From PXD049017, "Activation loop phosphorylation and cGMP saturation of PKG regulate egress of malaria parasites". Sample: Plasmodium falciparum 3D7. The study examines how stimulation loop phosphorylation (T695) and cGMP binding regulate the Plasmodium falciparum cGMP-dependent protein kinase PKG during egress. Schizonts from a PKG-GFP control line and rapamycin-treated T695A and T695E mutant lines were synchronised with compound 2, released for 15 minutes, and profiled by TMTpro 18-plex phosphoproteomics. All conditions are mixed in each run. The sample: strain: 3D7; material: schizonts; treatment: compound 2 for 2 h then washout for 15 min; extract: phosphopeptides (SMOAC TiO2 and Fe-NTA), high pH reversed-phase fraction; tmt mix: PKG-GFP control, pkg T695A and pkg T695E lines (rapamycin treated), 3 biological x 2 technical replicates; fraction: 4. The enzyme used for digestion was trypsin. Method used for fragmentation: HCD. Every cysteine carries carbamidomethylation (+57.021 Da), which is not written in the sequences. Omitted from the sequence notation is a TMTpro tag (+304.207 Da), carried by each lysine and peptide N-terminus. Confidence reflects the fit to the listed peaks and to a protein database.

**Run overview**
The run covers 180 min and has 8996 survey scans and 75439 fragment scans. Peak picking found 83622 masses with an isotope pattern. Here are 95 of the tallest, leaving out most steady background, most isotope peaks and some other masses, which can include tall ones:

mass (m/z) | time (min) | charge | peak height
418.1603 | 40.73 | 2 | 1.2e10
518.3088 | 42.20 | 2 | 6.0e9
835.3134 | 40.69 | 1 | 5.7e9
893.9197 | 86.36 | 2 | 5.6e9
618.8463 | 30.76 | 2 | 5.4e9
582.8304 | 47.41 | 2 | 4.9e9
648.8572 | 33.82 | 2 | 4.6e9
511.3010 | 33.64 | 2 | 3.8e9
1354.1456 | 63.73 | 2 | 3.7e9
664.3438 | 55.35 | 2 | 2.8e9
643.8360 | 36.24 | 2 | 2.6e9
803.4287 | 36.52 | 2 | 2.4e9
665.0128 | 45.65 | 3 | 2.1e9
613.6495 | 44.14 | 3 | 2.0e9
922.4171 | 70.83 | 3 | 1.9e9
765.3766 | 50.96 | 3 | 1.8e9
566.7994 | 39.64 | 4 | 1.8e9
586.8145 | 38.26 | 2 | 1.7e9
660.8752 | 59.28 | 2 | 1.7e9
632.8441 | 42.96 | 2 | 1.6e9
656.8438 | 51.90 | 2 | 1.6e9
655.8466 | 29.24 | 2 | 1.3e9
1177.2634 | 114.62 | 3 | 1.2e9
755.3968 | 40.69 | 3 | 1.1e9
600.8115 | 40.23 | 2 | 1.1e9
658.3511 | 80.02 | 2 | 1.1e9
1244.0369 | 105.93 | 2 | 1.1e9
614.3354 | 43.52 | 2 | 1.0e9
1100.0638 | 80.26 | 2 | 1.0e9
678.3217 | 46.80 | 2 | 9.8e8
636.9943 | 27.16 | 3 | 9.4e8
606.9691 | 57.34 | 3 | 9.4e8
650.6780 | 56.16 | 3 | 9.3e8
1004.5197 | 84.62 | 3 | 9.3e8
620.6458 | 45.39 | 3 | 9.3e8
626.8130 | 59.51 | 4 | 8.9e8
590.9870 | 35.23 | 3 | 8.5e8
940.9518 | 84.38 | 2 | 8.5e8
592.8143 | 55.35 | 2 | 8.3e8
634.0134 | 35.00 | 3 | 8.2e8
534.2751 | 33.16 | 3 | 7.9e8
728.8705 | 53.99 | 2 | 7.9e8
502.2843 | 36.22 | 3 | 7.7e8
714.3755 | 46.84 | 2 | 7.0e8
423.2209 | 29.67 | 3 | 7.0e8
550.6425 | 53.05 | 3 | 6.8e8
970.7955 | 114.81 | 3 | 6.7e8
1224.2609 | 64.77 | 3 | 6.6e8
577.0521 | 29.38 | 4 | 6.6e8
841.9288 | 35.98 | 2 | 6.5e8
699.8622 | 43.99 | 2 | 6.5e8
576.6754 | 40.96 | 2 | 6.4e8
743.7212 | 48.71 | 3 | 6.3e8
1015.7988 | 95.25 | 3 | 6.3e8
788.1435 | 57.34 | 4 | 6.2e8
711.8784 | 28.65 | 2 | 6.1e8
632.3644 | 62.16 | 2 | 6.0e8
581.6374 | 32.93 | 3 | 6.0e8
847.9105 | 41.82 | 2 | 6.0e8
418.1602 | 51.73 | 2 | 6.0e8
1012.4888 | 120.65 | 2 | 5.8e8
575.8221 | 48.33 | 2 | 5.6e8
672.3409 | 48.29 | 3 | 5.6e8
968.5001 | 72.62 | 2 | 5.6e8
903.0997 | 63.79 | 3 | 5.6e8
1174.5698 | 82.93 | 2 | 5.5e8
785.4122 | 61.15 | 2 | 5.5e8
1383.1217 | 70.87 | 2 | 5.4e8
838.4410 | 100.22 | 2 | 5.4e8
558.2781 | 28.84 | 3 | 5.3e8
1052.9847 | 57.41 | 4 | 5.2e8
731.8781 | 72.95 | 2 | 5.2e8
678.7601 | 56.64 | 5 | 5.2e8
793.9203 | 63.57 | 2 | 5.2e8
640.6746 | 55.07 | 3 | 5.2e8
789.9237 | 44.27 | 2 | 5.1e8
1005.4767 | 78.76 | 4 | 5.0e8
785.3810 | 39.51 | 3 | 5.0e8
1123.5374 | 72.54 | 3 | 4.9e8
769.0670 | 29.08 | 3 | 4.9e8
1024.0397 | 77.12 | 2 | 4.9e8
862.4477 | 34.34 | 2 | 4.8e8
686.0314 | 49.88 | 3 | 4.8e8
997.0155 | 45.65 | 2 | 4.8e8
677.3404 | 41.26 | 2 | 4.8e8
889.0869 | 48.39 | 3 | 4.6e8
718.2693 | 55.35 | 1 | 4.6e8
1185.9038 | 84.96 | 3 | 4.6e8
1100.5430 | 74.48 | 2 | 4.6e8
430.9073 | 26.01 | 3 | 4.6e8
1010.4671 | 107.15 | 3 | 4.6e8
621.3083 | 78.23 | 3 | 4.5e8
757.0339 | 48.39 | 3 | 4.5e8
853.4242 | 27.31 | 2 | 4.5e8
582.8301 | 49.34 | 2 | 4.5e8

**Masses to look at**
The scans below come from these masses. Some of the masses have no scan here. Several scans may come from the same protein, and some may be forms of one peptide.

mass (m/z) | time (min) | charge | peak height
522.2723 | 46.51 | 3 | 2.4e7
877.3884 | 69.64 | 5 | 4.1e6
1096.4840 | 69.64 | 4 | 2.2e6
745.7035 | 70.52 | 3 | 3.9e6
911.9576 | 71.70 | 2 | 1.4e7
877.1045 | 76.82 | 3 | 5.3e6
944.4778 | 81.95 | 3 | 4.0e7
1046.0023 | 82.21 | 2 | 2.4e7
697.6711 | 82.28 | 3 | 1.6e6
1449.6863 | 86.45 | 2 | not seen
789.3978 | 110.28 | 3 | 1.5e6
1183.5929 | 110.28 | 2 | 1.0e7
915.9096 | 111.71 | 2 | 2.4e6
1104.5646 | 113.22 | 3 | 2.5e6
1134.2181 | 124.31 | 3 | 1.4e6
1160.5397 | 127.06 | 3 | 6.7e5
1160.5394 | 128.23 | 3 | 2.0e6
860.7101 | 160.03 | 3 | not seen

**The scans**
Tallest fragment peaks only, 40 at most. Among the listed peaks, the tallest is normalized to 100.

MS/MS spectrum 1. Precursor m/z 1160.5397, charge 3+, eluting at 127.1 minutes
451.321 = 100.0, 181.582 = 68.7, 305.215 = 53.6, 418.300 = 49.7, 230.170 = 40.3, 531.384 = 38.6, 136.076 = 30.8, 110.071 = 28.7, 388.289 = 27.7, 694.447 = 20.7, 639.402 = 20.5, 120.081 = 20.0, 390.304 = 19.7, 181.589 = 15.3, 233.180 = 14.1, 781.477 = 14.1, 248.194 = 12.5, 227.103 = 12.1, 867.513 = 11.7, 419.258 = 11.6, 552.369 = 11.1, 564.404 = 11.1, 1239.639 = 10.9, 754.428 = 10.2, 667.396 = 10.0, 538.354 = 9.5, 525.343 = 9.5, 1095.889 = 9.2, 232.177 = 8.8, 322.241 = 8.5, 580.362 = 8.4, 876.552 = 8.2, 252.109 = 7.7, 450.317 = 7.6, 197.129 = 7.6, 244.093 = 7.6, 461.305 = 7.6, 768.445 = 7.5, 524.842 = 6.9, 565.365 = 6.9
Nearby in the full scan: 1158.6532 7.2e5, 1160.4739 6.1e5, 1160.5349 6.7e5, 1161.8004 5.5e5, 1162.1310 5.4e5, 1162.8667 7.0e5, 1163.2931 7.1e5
Identified fragments: 552.369 = y2 +KT; 639.402 = y3 +S; 754.428 = y4 +D; 867.513 = y5 +L; 1239.639 = y8 +NEE; 418.300 = b1 +L; 531.384 = b2 +L; 694.447 = b3 +Y; 781.477 = b4 +S; 876.552 = b5-H2O; 390.304 = a1; 110.071 = immonium H; 136.076 = immonium Y; 305.215 = cleaved tag
Likeliest peptide: LLYSIS(ph)LES(ph)YDEPEHNEELDSKT 0.65 / LLYSIS(ph)LESY(ph)DEPEHNEELDSKT 0.15 / another sequence or form 0.20
The peaks do not settle the modification site.

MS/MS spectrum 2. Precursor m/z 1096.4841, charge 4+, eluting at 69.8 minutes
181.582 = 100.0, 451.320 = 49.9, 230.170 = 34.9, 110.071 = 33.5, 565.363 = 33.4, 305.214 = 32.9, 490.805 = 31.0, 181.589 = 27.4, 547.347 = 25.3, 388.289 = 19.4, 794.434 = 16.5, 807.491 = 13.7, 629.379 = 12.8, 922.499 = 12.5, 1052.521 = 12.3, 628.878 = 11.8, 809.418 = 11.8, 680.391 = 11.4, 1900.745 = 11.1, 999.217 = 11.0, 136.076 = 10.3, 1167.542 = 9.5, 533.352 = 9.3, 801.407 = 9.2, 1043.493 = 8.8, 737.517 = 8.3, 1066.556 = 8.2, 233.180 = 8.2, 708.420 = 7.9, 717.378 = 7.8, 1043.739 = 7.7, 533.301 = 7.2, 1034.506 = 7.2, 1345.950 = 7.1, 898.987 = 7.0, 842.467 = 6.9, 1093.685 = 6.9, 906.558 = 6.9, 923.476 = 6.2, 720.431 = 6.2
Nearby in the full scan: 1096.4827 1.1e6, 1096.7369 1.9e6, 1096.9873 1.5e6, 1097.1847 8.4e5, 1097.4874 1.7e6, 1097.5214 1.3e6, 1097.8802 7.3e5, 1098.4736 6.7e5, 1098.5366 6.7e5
Identified fragments: 451.320 = y1 +K; 565.363 = y2 +N; 680.391 = y3 +D; 794.434 = y4 +N; 923.476 = y5 +E; 1052.521 = y6 +E; 1167.542 = y7 +D; 737.517 = b1 +K; 490.805 = b3++ +NE; 1093.685 = b4 +I; 547.347 = b4++; 628.878 = b5++ +Y; 1034.506 = y6-H2O; 898.987 = b10-H3PO4++; 110.071 = immonium H; 136.076 = immonium Y; 305.214 = cleaved tag; 629.379 = b5++ iso1
Likeliest peptide: KNEIYLS(ph)EDNHTNYGDHTS(ph)DNDEENDNK 0.35 / KNEIYLS(ph)EDNHTNYGDHT(ph)SDNDEENDNK 0.20 / KNEIYLS(ph)EDNHT(ph)NYGDHTSDNDEENDNK 0.15 / KNEIYLS(ph)EDNHTNY(ph)GDHTSDNDEENDNK 0.10 / another sequence or form 0.20
The peaks do not settle the modification site.

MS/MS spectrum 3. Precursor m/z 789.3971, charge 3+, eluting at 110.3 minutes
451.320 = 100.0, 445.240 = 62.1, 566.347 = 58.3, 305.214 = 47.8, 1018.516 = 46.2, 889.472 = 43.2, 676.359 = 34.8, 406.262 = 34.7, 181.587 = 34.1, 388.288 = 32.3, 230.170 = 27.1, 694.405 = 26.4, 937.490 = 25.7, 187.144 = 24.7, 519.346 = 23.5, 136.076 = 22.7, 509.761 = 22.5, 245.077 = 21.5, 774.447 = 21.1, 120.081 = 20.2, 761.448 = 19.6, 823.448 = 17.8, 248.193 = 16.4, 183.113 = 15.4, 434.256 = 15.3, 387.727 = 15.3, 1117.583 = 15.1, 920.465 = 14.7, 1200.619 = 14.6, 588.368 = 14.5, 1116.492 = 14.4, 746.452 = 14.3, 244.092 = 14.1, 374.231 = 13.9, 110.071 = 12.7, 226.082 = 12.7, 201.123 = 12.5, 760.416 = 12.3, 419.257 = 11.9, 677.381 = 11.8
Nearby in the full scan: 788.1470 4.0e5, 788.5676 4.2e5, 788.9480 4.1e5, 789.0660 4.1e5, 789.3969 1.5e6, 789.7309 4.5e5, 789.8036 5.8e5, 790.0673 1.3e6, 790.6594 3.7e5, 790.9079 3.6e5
Identified fragments: 451.320 = y1 +K; 566.347 = y2 +D; 694.405 = y3 +Q; 823.448 = y4 +E; 937.490 = y5 +N; 406.262 = b1 +T; 519.346 = b2 +I; 1116.492 = b6; 677.381 = y3-NH3; 920.465 = y5-NH3; 588.368 = b3-H3PO4; 774.447 = b4-H3PO4; 889.472 = b5-H3PO4; 1018.516 = b6-H3PO4; 1117.583 = b7-H3PO4; 183.113 = internal VT-H2O; 201.123 = internal VT; 226.082 = internal NE-H2O; 244.092 = internal NE; 245.077 = internal DE; 305.214 = cleaved tag
Likeliest peptide: TIS(ph)WDEVTINEQDK 0.99

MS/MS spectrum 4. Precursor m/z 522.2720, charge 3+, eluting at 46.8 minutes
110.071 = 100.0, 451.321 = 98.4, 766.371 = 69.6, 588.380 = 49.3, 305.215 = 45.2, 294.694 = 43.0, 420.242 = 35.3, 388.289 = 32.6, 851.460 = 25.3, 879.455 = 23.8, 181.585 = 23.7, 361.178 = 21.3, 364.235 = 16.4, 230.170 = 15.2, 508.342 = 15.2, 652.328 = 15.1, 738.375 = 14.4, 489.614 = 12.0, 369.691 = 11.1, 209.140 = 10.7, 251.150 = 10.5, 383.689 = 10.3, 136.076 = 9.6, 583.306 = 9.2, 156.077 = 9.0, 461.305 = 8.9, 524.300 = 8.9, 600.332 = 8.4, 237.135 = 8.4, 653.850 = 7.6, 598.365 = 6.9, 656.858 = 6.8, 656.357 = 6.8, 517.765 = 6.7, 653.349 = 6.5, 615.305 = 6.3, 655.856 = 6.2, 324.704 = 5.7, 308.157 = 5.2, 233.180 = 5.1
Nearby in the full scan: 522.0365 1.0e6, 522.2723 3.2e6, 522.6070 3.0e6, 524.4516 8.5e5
Identified fragments: 451.321 = y1 +K; 588.380 = y2 +H; 294.694 = y2++; 420.242 = b1 +D; 583.306 = b2 +Y; 524.300 = y6-H3PO4++; 652.328 = b3-H3PO4; 766.371 = b4-H3PO4; 879.455 = b5-H3PO4; 489.614 = p-H3PO4+++; 251.150 = internal IH; 110.071 = immonium H; 136.076 = immonium Y; 305.215 = cleaved tag
Likeliest peptide: DYS(ph)NIHK 0.99

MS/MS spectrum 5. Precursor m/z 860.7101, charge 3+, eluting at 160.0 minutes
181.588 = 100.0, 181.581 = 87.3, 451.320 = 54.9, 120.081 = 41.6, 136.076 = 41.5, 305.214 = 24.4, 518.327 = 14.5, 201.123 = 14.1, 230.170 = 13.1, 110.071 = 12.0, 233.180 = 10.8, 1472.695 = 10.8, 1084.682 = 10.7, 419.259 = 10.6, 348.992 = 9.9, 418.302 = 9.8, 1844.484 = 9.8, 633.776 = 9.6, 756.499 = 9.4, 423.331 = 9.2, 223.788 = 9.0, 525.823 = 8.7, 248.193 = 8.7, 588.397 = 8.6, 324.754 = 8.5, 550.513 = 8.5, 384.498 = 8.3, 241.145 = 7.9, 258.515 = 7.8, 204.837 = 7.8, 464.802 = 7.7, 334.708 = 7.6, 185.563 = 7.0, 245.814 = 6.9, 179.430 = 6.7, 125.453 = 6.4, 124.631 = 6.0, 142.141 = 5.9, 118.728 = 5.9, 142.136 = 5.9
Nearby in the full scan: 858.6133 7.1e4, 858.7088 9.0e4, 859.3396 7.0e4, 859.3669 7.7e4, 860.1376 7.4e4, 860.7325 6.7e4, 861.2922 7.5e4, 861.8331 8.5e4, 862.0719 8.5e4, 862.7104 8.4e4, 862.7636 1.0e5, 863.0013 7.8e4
Identified fragments: none
Likeliest peptide: no reliable match

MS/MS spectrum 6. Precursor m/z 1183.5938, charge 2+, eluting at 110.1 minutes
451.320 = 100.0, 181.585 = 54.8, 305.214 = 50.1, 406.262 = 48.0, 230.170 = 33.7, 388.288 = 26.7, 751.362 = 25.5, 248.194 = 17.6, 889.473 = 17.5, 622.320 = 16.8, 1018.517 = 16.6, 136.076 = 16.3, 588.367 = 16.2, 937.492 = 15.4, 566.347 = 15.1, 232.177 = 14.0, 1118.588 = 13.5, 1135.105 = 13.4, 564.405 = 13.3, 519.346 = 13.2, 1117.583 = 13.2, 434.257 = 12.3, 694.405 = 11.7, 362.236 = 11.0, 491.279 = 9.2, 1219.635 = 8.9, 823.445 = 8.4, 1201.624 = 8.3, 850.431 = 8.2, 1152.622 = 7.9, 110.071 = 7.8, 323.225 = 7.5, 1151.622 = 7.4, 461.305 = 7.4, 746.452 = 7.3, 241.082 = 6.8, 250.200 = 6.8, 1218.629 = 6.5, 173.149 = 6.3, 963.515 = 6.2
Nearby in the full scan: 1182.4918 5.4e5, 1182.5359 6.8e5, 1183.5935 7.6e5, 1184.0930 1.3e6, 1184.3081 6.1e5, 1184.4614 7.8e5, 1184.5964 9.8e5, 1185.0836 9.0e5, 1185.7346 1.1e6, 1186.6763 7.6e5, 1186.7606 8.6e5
The same neutral mass as scan 3, in a different charge state and at about the same time. The peaks in common include that scan's b1, b2, y1, y2, y3, y4 and y5.
Identified fragments: 451.320 = y1 +K; 566.347 = y2 +D; 694.405 = y3 +Q; 823.445 = y4 +E; 937.492 = y5 +N; 1151.622 = y7 +TI; 406.262 = b1 +T; 519.346 = b2 +I; 588.367 = b3-H3PO4; 889.473 = b5-H3PO4; 1018.517 = b6-H3PO4; 1117.583 = b7-H3PO4; 1218.629 = b8-H3PO4; 305.214 = cleaved tag; 1118.588 = b7-H3PO4 iso1; 1152.622 = y7 iso1; 1219.635 = b8-H3PO4 iso1
Likeliest peptide: TIS(ph)WDEVTINEQDK 0.99

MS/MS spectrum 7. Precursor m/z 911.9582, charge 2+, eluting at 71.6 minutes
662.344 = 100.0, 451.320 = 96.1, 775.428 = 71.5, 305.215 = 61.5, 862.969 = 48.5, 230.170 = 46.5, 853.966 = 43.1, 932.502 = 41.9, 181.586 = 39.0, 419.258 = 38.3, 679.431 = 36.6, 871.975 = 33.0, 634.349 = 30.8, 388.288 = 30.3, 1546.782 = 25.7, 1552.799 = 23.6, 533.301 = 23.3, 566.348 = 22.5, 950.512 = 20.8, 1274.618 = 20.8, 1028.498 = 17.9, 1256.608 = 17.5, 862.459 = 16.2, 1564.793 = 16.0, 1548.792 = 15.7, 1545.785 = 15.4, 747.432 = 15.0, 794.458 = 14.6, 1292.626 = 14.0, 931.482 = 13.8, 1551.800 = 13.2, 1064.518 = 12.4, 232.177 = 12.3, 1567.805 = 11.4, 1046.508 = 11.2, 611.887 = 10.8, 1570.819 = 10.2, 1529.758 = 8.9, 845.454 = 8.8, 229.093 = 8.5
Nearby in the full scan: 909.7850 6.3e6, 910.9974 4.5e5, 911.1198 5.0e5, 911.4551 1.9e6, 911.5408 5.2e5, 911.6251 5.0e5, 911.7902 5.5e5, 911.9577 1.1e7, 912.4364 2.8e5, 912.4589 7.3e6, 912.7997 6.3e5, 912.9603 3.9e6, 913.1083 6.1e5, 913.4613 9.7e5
Identified fragments: 451.320 = y1 +K; 566.348 = y2 +D; 679.431 = y3 +L; 794.458 = y4 +D; 419.258 = b1 +N; 533.301 = b2 +N; 662.344 = b3 +E; 775.428 = b4 +L; 862.459 = b5 +S; 950.512 = y6-H3PO4; 931.482 = b6-H3PO4; 1046.508 = b7-H3PO4; 1274.618 = b9-H3PO4; 634.349 = a3; 747.432 = a4; 862.969 = p-H3PO4++; 305.215 = cleaved tag
Likeliest peptide: NNELSS(ph)DLDK 0.98

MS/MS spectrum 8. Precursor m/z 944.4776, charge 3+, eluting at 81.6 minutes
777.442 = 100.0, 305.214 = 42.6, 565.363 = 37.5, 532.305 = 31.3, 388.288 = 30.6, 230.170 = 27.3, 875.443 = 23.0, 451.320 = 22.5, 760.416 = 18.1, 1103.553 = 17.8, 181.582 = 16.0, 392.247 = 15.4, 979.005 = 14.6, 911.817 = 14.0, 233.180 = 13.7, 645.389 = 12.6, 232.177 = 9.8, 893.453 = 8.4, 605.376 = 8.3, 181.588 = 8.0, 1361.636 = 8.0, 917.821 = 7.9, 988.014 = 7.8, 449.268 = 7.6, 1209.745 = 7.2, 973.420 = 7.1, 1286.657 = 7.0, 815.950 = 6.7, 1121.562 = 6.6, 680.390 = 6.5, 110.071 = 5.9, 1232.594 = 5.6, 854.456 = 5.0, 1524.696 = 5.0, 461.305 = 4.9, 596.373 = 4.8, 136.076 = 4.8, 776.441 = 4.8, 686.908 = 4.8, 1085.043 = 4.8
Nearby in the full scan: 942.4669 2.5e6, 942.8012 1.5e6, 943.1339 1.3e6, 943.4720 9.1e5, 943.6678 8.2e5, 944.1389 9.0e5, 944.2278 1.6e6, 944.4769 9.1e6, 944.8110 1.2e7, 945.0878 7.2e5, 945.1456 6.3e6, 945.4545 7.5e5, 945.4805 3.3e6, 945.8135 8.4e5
Identified fragments: 451.320 = y1 +K; 565.363 = y2 +N; 680.390 = y3 +D; 777.442 = y4 +P; 1209.745 = y5 +K; 605.376 = y5++; 686.908 = y6++ +Y; 815.950 = y8++ +EE; 392.247 = b1 +S; 449.268 = b2 +G; 973.420 = b6; 596.373 = y5-H2O++; 532.305 = b3-H3PO4; 645.389 = b4-H3PO4; 760.416 = b5-H3PO4; 875.443 = b6-H3PO4; 1103.553 = b8-H3PO4; 1232.594 = b9-H3PO4; 1361.636 = b10-H3PO4; 1524.696 = b11-H3PO4; 979.005 = b12-H3PO4++; 1085.043 = b14-H3PO4++; 911.817 = p-H3PO4+++; 854.456 = internal EEYK; 136.076 = immonium Y; 305.214 = cleaved tag
Likeliest peptide: SGT(ph)LDDIDEEYKPDNK 0.99

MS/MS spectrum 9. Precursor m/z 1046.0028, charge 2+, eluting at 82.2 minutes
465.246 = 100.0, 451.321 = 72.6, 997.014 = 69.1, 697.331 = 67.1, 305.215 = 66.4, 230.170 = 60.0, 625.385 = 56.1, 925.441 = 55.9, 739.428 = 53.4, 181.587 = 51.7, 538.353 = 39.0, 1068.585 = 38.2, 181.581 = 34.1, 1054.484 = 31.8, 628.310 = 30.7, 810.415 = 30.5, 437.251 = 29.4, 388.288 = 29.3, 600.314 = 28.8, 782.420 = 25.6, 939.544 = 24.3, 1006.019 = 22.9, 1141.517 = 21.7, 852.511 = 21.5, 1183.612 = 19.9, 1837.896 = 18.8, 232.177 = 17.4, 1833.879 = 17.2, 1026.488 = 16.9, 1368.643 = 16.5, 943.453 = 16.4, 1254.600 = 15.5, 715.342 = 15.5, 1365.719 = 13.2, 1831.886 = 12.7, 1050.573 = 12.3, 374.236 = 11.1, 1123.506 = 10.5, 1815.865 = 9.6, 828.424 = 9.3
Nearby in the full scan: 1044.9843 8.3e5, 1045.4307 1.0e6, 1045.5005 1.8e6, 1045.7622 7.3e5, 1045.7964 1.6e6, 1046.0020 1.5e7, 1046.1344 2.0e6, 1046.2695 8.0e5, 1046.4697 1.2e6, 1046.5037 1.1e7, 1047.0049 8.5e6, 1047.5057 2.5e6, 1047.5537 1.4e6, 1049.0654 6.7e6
Identified fragments: 451.321 = y1 +K; 538.353 = y2 +S; 625.385 = y3 +S; 739.428 = y4 +N; 852.511 = y5 +L; 939.544 = y6 +S; 1068.585 = y7 +E; 1183.612 = y8 +D; 465.246 = b1 +C; 628.310 = b2 +Y; 1050.573 = y7-H2O; 1365.719 = y10-H3PO4; 697.331 = b3-H3PO4; 810.415 = b4-H3PO4; 925.441 = b5-H3PO4; 1054.484 = b6-H3PO4; 1141.517 = b7-H3PO4; 1254.600 = b8-H3PO4; 1368.643 = b9-H3PO4; 437.251 = a1; 600.314 = a2; 997.014 = p-H3PO4++; 305.215 = cleaved tag
Likeliest peptide: CYS(ph)IDESLNSSK 0.99

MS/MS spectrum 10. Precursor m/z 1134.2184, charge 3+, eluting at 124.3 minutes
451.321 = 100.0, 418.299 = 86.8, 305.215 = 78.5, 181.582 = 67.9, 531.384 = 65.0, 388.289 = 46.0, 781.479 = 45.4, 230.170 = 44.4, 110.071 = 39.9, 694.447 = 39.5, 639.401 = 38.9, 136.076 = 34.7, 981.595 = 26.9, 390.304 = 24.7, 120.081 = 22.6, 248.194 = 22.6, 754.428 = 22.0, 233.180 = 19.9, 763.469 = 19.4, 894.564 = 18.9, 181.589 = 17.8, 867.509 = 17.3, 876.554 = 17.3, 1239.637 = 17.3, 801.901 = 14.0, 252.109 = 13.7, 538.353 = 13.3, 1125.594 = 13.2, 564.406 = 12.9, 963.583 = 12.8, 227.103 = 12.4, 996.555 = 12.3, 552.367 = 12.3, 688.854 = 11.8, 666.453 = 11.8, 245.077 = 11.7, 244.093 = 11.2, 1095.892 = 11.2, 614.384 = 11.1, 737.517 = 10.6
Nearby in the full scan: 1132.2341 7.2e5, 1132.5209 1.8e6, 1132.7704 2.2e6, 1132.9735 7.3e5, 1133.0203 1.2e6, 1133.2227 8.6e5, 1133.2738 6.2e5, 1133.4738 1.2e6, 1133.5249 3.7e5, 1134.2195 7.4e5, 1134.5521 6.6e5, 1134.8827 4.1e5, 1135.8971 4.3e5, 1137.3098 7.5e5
Identified fragments: 552.367 = y2 +KT; 639.401 = y3 +S; 754.428 = y4 +D; 867.509 = y5 +L; 996.555 = y6 +E; 1125.594 = y7 +E; 1239.637 = y8 +N; 688.854 = y9++ +H; 801.901 = y11++ +PE; 418.299 = b1 +L; 531.384 = b2 +L; 694.447 = b3 +Y; 781.479 = b4 +S; 894.564 = b5 +I; 981.595 = b6 +S; 763.469 = b4-H2O; 876.554 = b5-H2O; 963.583 = b6-H2O; 390.304 = a1; 666.453 = a3; 227.103 = internal EP; 244.093 = internal NE; 245.077 = internal DE; 252.109 = internal HN; 110.071 = immonium H; 136.076 = immonium Y; 305.215 = cleaved tag
Likeliest peptide: LLYSISLES(ph)YDEPEHNEELDSKT selected as M+1 0.80 / LLYSIS(ph)LESYDEPEHNEELDSKT selected as M+1 0.10 / LLYSISLESY(ph)DEPEHNEELDSKT selected as M+1 0.05
The peaks do not settle the modification site.

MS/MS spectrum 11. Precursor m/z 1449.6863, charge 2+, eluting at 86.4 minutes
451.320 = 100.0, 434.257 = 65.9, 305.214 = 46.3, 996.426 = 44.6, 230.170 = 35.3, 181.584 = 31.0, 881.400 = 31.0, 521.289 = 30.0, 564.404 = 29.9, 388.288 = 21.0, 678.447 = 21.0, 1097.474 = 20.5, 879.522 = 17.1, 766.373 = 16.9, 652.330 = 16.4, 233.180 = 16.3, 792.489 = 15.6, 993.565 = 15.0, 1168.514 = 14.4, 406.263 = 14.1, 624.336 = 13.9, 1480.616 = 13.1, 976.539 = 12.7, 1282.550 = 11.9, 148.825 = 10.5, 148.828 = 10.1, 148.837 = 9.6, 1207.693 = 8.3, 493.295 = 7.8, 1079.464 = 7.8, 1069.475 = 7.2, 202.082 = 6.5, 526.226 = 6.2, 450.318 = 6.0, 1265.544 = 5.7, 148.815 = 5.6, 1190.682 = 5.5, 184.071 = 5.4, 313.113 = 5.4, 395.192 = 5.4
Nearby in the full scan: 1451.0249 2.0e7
Identified fragments: 451.320 = y1 +K; 564.404 = y2 +I; 678.447 = y3 +N; 792.489 = y4 +N; 879.522 = y5 +S; 993.565 = y6 +N; 1207.693 = y8 +TL; 434.257 = b1 +E; 521.289 = b2 +S; 652.330 = b3 +M; 766.373 = b4 +N; 881.400 = b5 +D; 996.426 = b6 +D; 1097.474 = b7 +T; 1168.514 = b8 +A; 1282.550 = b9 +N; 976.539 = y6-NH3; 1079.464 = b7-H2O; 1480.616 = b11-H3PO4; 406.263 = a1; 493.295 = a2; 624.336 = a3; 1069.475 = a7; 184.071 = internal NS-H2O; 202.082 = internal NS; 305.214 = cleaved tag
Likeliest peptide: ESMNDDTANS(ph)EITLNSNNIK 0.95

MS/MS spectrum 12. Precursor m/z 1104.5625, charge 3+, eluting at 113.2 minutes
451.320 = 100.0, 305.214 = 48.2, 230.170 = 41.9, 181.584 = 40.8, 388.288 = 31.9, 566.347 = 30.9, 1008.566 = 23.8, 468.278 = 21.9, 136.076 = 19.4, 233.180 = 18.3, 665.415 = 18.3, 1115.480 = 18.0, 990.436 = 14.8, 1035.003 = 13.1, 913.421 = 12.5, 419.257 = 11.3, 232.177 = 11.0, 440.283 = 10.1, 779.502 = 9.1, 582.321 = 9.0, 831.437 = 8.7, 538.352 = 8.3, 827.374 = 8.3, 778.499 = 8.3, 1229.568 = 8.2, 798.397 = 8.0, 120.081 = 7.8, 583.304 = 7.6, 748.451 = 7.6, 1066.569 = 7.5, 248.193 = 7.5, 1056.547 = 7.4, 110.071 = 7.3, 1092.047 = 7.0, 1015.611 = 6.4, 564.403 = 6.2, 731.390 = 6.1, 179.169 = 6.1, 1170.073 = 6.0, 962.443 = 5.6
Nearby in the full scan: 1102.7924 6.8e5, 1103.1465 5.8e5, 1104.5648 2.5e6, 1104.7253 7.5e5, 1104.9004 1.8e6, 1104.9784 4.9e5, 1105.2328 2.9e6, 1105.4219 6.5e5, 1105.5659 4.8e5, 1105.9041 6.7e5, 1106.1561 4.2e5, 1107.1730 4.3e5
Identified fragments: 451.320 = y1 +K; 566.347 = y2 +D; 665.415 = y3 +V; 778.499 = y4 +I; 468.278 = b1 +Y; 582.321 = b2 +N; 798.397 = b4 +TD; 913.421 = b5 +D; 1115.480 = b7 +SD; 440.283 = a1; 748.451 = internal SDIK; 136.076 = immonium Y; 305.214 = cleaved tag
Likeliest peptide: YNTDDSDIKYEDIS(ph)SVIVDK 0.45 / YNTDDSDIKYEDISS(ph)VIVDK 0.30 / YNTDDSDIKY(ph)EDISSVIVDK 0.15
The peaks do not settle the modification site.

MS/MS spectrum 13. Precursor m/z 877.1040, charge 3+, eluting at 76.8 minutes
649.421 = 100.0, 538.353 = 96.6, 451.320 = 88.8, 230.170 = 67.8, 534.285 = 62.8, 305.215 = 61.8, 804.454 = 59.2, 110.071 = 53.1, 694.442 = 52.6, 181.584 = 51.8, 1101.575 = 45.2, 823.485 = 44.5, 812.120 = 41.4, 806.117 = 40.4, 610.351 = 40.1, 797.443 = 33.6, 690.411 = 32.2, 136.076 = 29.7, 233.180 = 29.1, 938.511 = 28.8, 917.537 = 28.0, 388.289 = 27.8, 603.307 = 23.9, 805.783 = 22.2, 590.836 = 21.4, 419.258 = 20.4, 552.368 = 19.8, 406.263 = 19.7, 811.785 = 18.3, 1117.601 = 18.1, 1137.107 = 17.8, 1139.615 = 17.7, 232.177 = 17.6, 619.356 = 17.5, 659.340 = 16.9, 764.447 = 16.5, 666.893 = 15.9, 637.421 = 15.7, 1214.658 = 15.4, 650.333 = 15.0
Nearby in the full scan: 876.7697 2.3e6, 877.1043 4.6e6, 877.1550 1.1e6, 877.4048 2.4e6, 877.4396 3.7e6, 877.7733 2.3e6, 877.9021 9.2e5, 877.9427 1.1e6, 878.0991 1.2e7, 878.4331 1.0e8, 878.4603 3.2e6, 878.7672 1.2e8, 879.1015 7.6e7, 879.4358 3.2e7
Identified fragments: 451.320 = y1 +K; 538.353 = y2 +S; 637.421 = y3 +V; 694.442 = y4 +G; 823.485 = y5 +E; 938.511 = y6 +D; 1101.575 = y7 +Y; 1214.658 = y8 +I; 419.258 = b1 +N; 534.285 = b2 +D; 603.307 = b3-H3PO4; 659.340 = b6-H3PO4++; 136.076 = immonium Y; 305.215 = cleaved tag
Likeliest peptide: NDS(ph)KT(ph)TIYDEGVSK 0.50 / NDS(ph)KTT(ph)IYDEGVSK 0.40 / NDSKT(ph)T(ph)IYDEGVSK 0.10
The peaks do not settle the modification site.

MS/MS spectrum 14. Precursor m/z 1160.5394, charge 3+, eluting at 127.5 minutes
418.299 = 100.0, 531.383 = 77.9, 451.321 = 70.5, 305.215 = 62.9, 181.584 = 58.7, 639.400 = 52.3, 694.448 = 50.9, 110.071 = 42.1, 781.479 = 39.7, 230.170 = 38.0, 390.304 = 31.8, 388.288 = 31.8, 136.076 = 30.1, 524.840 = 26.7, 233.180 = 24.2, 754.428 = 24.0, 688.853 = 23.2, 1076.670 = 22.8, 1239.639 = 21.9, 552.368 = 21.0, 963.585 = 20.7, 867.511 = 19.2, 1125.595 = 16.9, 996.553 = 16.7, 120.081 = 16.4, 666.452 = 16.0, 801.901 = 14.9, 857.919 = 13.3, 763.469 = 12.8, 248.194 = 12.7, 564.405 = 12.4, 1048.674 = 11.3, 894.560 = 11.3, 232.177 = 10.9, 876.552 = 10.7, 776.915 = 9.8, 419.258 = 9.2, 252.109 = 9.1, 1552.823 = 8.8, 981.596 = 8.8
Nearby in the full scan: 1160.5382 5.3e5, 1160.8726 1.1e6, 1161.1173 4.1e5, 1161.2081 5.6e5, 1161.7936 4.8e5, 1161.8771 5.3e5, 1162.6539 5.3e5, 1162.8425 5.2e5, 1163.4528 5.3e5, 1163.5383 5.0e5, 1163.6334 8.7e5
Identified fragments: 552.368 = y2 +KT; 639.400 = y3 +S; 754.428 = y4 +D; 867.511 = y5 +L; 996.553 = y6 +E; 1125.595 = y7 +E; 1239.639 = y8 +N; 688.853 = y9++ +H; 801.901 = y11++ +PE; 418.299 = b1 +L; 531.383 = b2 +L; 694.448 = b3 +Y; 781.479 = b4 +S; 894.560 = b5 +I; 763.469 = b4-H2O; 876.552 = b5-H2O; 963.585 = b6-H3PO4; 1076.670 = b7-H3PO4; 390.304 = a1; 666.452 = a3; 252.109 = internal HN; 110.071 = immonium H; 136.076 = immonium Y; 305.215 = cleaved tag
Likeliest peptide: LLYSIS(ph)LES(ph)YDEPEHNEELDSKT 0.60 / LLYSISLES(ph)Y(ph)DEPEHNEELDSKT 0.25 / LLYSIS(ph)LESY(ph)DEPEHNEELDSKT 0.15
The peaks do not settle the modification site.

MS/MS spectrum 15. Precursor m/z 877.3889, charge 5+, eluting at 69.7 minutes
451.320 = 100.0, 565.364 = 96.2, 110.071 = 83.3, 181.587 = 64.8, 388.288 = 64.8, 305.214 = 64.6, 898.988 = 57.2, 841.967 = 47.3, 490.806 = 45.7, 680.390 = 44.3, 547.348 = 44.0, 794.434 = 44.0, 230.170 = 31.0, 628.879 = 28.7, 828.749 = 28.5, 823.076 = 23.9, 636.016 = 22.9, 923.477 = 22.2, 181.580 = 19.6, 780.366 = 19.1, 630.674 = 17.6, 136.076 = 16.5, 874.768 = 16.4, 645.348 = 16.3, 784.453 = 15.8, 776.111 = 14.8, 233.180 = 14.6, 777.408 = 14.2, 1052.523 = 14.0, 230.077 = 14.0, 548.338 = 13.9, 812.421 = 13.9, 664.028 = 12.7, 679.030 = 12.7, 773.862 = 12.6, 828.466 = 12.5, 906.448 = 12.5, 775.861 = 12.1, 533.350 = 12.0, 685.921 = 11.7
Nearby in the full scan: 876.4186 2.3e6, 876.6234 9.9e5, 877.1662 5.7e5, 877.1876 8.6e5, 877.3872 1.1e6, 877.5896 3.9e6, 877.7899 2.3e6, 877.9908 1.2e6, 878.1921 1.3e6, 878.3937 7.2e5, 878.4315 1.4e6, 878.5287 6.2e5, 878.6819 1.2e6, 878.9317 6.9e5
Identified fragments: 451.320 = y1 +K; 565.364 = y2 +N; 680.390 = y3 +D; 794.434 = y4 +N; 923.477 = y5 +E; 1052.523 = y6 +E; 490.806 = b3++ +KNE; 547.348 = b4++ +I; 628.879 = b5++ +Y; 548.338 = y2-NH3; 777.408 = y4-NH3; 906.448 = y5-NH3; 784.453 = b8-H3PO4++; 841.967 = b9-H3PO4++; 898.988 = b10-H3PO4++; 230.077 = internal DN; 110.071 = immonium H; 136.076 = immonium Y; 305.214 = cleaved tag
Likeliest peptide: KNEIYLS(ph)EDNHTNYGDHTS(ph)DNDEENDNK 0.40 / KNEIYLS(ph)EDNHTNYGDHT(ph)SDNDEENDNK 0.25 / KNEIYLS(ph)EDNHT(ph)NYGDHTSDNDEENDNK 0.15 / KNEIYLS(ph)EDNHTNY(ph)GDHTSDNDEENDNK 0.10
The peaks do not settle the modification site.

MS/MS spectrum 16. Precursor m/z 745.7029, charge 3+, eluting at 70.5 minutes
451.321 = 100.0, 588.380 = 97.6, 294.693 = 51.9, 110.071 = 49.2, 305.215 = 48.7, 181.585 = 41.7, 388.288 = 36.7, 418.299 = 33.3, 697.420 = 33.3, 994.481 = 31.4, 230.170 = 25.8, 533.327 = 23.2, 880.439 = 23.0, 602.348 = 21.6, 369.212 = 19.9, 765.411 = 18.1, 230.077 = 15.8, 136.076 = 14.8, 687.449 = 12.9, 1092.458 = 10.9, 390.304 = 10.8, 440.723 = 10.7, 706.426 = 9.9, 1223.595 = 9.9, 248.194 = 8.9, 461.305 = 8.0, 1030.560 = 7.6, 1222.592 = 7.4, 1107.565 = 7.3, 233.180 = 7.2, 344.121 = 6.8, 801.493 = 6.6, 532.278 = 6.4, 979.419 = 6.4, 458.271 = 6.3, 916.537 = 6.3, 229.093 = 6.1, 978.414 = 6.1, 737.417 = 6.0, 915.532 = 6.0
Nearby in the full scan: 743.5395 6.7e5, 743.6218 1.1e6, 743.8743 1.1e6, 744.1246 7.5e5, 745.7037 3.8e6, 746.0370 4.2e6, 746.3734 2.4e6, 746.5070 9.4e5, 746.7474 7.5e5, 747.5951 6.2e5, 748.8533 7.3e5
Identified fragments: 451.321 = y1 +K; 588.380 = y2 +H; 294.693 = y2++; 687.449 = y3 +V; 801.493 = y4 +N; 915.532 = y5 +N; 458.271 = y5++; 1030.560 = y6 +D; 418.299 = b1 +I; 533.327 = b2 +D; 978.414 = b5 +S(ph)YD; 1092.458 = b6 +N; 602.348 = b3-H3PO4; 765.411 = b4-H3PO4; 880.439 = b5-H3PO4; 994.481 = b6-H3PO4; 1107.565 = b7-H3PO4; 1222.592 = b8-H3PO4; 390.304 = a1; 229.093 = internal NN; 230.077 = internal DN; 344.121 = internal DNN; 110.071 = immonium H; 136.076 = immonium Y; 305.215 = cleaved tag; 916.537 = y5 iso1; 979.419 = b5 iso1; 1223.595 = b8-H3PO4 iso1
Likeliest peptide: IDS(ph)YDNIDNNVHK 0.99

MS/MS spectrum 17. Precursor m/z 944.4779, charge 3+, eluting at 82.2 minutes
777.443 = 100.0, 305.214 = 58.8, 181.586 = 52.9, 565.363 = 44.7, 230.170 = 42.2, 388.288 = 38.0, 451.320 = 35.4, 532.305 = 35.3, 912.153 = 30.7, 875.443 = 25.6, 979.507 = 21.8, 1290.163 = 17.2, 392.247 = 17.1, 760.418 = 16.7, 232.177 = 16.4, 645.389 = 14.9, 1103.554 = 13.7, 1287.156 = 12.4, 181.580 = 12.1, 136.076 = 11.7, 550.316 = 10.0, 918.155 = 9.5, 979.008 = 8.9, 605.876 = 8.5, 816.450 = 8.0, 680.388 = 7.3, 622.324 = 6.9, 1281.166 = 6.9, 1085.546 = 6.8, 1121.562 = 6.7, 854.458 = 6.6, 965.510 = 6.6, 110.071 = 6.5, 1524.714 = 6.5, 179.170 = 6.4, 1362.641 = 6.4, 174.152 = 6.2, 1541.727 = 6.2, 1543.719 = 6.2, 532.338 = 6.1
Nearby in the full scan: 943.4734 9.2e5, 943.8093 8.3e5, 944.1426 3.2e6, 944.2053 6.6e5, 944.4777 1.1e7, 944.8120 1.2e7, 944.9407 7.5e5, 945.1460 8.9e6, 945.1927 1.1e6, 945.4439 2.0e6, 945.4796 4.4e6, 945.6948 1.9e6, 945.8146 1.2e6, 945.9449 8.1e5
Same precursor as scan 8. Recurring here: that scan's b1, y1, y2, y3 and y4.
Identified fragments: 451.320 = y1 +K; 565.363 = y2 +N; 680.388 = y3 +D; 777.443 = y4 +P; 392.247 = b1 +S; 532.305 = b3-H3PO4; 645.389 = b4-H3PO4; 760.418 = b5-H3PO4; 875.443 = b6-H3PO4; 1103.554 = b8-H3PO4; 1524.714 = b11-H3PO4; 979.008 = b12-H3PO4++; 854.458 = internal EEYK; 136.076 = immonium Y; 305.214 = cleaved tag
Likeliest peptide: SGT(ph)LDDIDEEYKPDNK 0.95

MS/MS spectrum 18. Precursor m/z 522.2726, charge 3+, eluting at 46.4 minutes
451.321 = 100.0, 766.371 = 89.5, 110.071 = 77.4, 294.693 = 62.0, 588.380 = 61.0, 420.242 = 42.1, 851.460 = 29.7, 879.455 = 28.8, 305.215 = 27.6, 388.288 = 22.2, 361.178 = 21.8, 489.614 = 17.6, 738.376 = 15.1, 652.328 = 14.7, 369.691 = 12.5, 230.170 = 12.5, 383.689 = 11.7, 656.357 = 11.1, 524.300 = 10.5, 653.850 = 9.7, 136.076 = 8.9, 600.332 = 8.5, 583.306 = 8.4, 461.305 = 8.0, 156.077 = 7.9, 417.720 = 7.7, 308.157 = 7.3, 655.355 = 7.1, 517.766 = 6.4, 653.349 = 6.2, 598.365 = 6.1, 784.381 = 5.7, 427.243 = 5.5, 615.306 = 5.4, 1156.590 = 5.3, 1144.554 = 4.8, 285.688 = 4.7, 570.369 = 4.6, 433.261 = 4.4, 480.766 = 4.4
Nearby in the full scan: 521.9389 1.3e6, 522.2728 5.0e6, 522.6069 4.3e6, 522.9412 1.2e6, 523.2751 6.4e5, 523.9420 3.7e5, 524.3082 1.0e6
Same precursor as scan 4 and at about the same time. Recurring here: that scan's b1, b2, y1, y2 and y2++.
Identified fragments: 451.321 = y1 +K; 588.380 = y2 +H; 294.693 = y2++; 420.242 = b1 +D; 583.306 = b2 +Y; 570.369 = y2-H2O; 524.300 = y6-H3PO4++; 652.328 = b3-H3PO4; 766.371 = b4-H3PO4; 879.455 = b5-H3PO4; 489.614 = p-H3PO4+++; 110.071 = immonium H; 136.076 = immonium Y; 305.215 = cleaved tag
Likeliest peptide: DYS(ph)NIHK 0.99

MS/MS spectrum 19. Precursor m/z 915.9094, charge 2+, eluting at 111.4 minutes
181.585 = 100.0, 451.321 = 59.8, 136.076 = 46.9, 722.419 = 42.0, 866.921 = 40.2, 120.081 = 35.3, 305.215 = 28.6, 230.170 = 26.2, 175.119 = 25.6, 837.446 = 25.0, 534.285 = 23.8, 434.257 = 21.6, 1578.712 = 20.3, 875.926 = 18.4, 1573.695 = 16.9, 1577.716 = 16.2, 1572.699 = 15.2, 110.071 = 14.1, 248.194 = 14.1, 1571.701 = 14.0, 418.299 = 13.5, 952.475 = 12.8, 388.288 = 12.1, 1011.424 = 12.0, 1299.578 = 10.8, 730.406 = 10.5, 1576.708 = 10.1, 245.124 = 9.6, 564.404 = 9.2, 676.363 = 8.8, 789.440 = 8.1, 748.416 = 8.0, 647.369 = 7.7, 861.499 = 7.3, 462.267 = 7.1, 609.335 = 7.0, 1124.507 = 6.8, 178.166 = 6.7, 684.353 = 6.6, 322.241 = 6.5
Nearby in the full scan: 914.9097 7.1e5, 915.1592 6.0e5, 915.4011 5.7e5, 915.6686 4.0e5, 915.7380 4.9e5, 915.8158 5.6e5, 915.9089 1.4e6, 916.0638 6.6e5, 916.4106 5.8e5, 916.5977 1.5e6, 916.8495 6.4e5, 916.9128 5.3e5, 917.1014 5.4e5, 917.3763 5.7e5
Identified fragments: 175.119 = y1 +R; 462.267 = y4 +SLS; 609.335 = y5 +F; 722.419 = y6 +L; 837.446 = y7 +D; 952.475 = y8 +D; 434.257 = b1 +E; 245.124 = y2-NH3; 1299.578 = y11-H3PO4; 1011.424 = b6-H3PO4; 1124.507 = b7-H3PO4; 866.921 = p-H3PO4++; 120.081 = immonium F; 136.076 = immonium Y; 305.215 = cleaved tag
Likeliest peptide: EYS(ph)DDDLFSLSR 0.99

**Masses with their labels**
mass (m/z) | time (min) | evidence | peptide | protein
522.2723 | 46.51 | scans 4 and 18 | DYS(ph)NIHK | START domain-containing protein (Q8I341)
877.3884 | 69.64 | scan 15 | KNEIYLS(ph)EDNHTNYGDHTS(ph)DNDEENDNK (site uncertain) | Uncharacterized protein (C6KT10)
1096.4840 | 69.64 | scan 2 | KNEIYLS(ph)EDNHTNYGDHTS(ph)DNDEENDNK (site uncertain) | Uncharacterized protein (C6KT10)
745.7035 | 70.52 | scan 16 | IDS(ph)YDNIDNNVHK | START domain-containing protein (Q8I341)
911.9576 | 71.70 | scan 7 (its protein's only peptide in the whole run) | NNELSS(ph)DLDK | Histone chaperone ASF1, putative (Q8I5H2) (rests on one peptide)
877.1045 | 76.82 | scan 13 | NDS(ph)KT(ph)TIYDEGVSK (site uncertain) | START domain-containing protein (Q8I341)
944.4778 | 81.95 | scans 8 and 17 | SGT(ph)LDDIDEEYKPDNK | Protein phosphatase inhibitor 2 (C0H480)
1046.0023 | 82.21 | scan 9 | CYS(ph)IDESLNSSK | START domain-containing protein (Q8I341)
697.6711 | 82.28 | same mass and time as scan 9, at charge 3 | CYS(ph)IDESLNSSK | START domain-containing protein (Q8I341)
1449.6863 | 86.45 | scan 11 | ESMNDDTANS(ph)EITLNSNNIK | START domain-containing protein (Q8I341)
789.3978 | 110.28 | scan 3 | TIS(ph)WDEVTINEQDK | Protein phosphatase inhibitor 2 (C0H480)
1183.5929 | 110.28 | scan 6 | TIS(ph)WDEVTINEQDK | Protein phosphatase inhibitor 2 (C0H480)
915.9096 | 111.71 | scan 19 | EYS(ph)DDDLFSLSR | Uncharacterized protein (C6KT10)
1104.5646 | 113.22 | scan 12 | YNTDDSDIKYEDIS(ph)SVIVDK (site uncertain) | START domain-containing protein (Q8I341)
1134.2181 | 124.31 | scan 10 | LLYSISLES(ph)YDEPEHNEELDSKT selected as M+1 (site uncertain) | START domain-containing protein (Q8I341)
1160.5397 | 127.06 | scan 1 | LLYSIS(ph)LES(ph)YDEPEHNEELDSKT (site uncertain) | START domain-containing protein (Q8I341)
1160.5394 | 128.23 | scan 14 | LLYSIS(ph)LES(ph)YDEPEHNEELDSKT (site uncertain) | START domain-containing protein (Q8I341)
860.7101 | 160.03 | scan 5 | unknown | -

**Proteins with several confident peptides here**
- Scans 1, 4, 9, 10, 11, 12, 13, 14, 16 and 18: 7 peptides of START domain-containing protein (PF3D7_0911100, Q8I341). These scans cover residues 316-329, 355-374, 430-449, 734-745, 803-822 and 1143-1165 of its 1165 residues.
- Scans 2, 15 and 19: 2 peptides of Uncharacterized protein (PF3D7_0616900, C6KT10). These scans cover residues 248-275 and 578-589 of its 1321 residues.
- Scans 3, 6, 8 and 17: 2 peptides of Protein phosphatase inhibitor 2 (PF3D7_0320000, C0H480). These scans cover residues 13-26 and 115-130 of its 144 residues.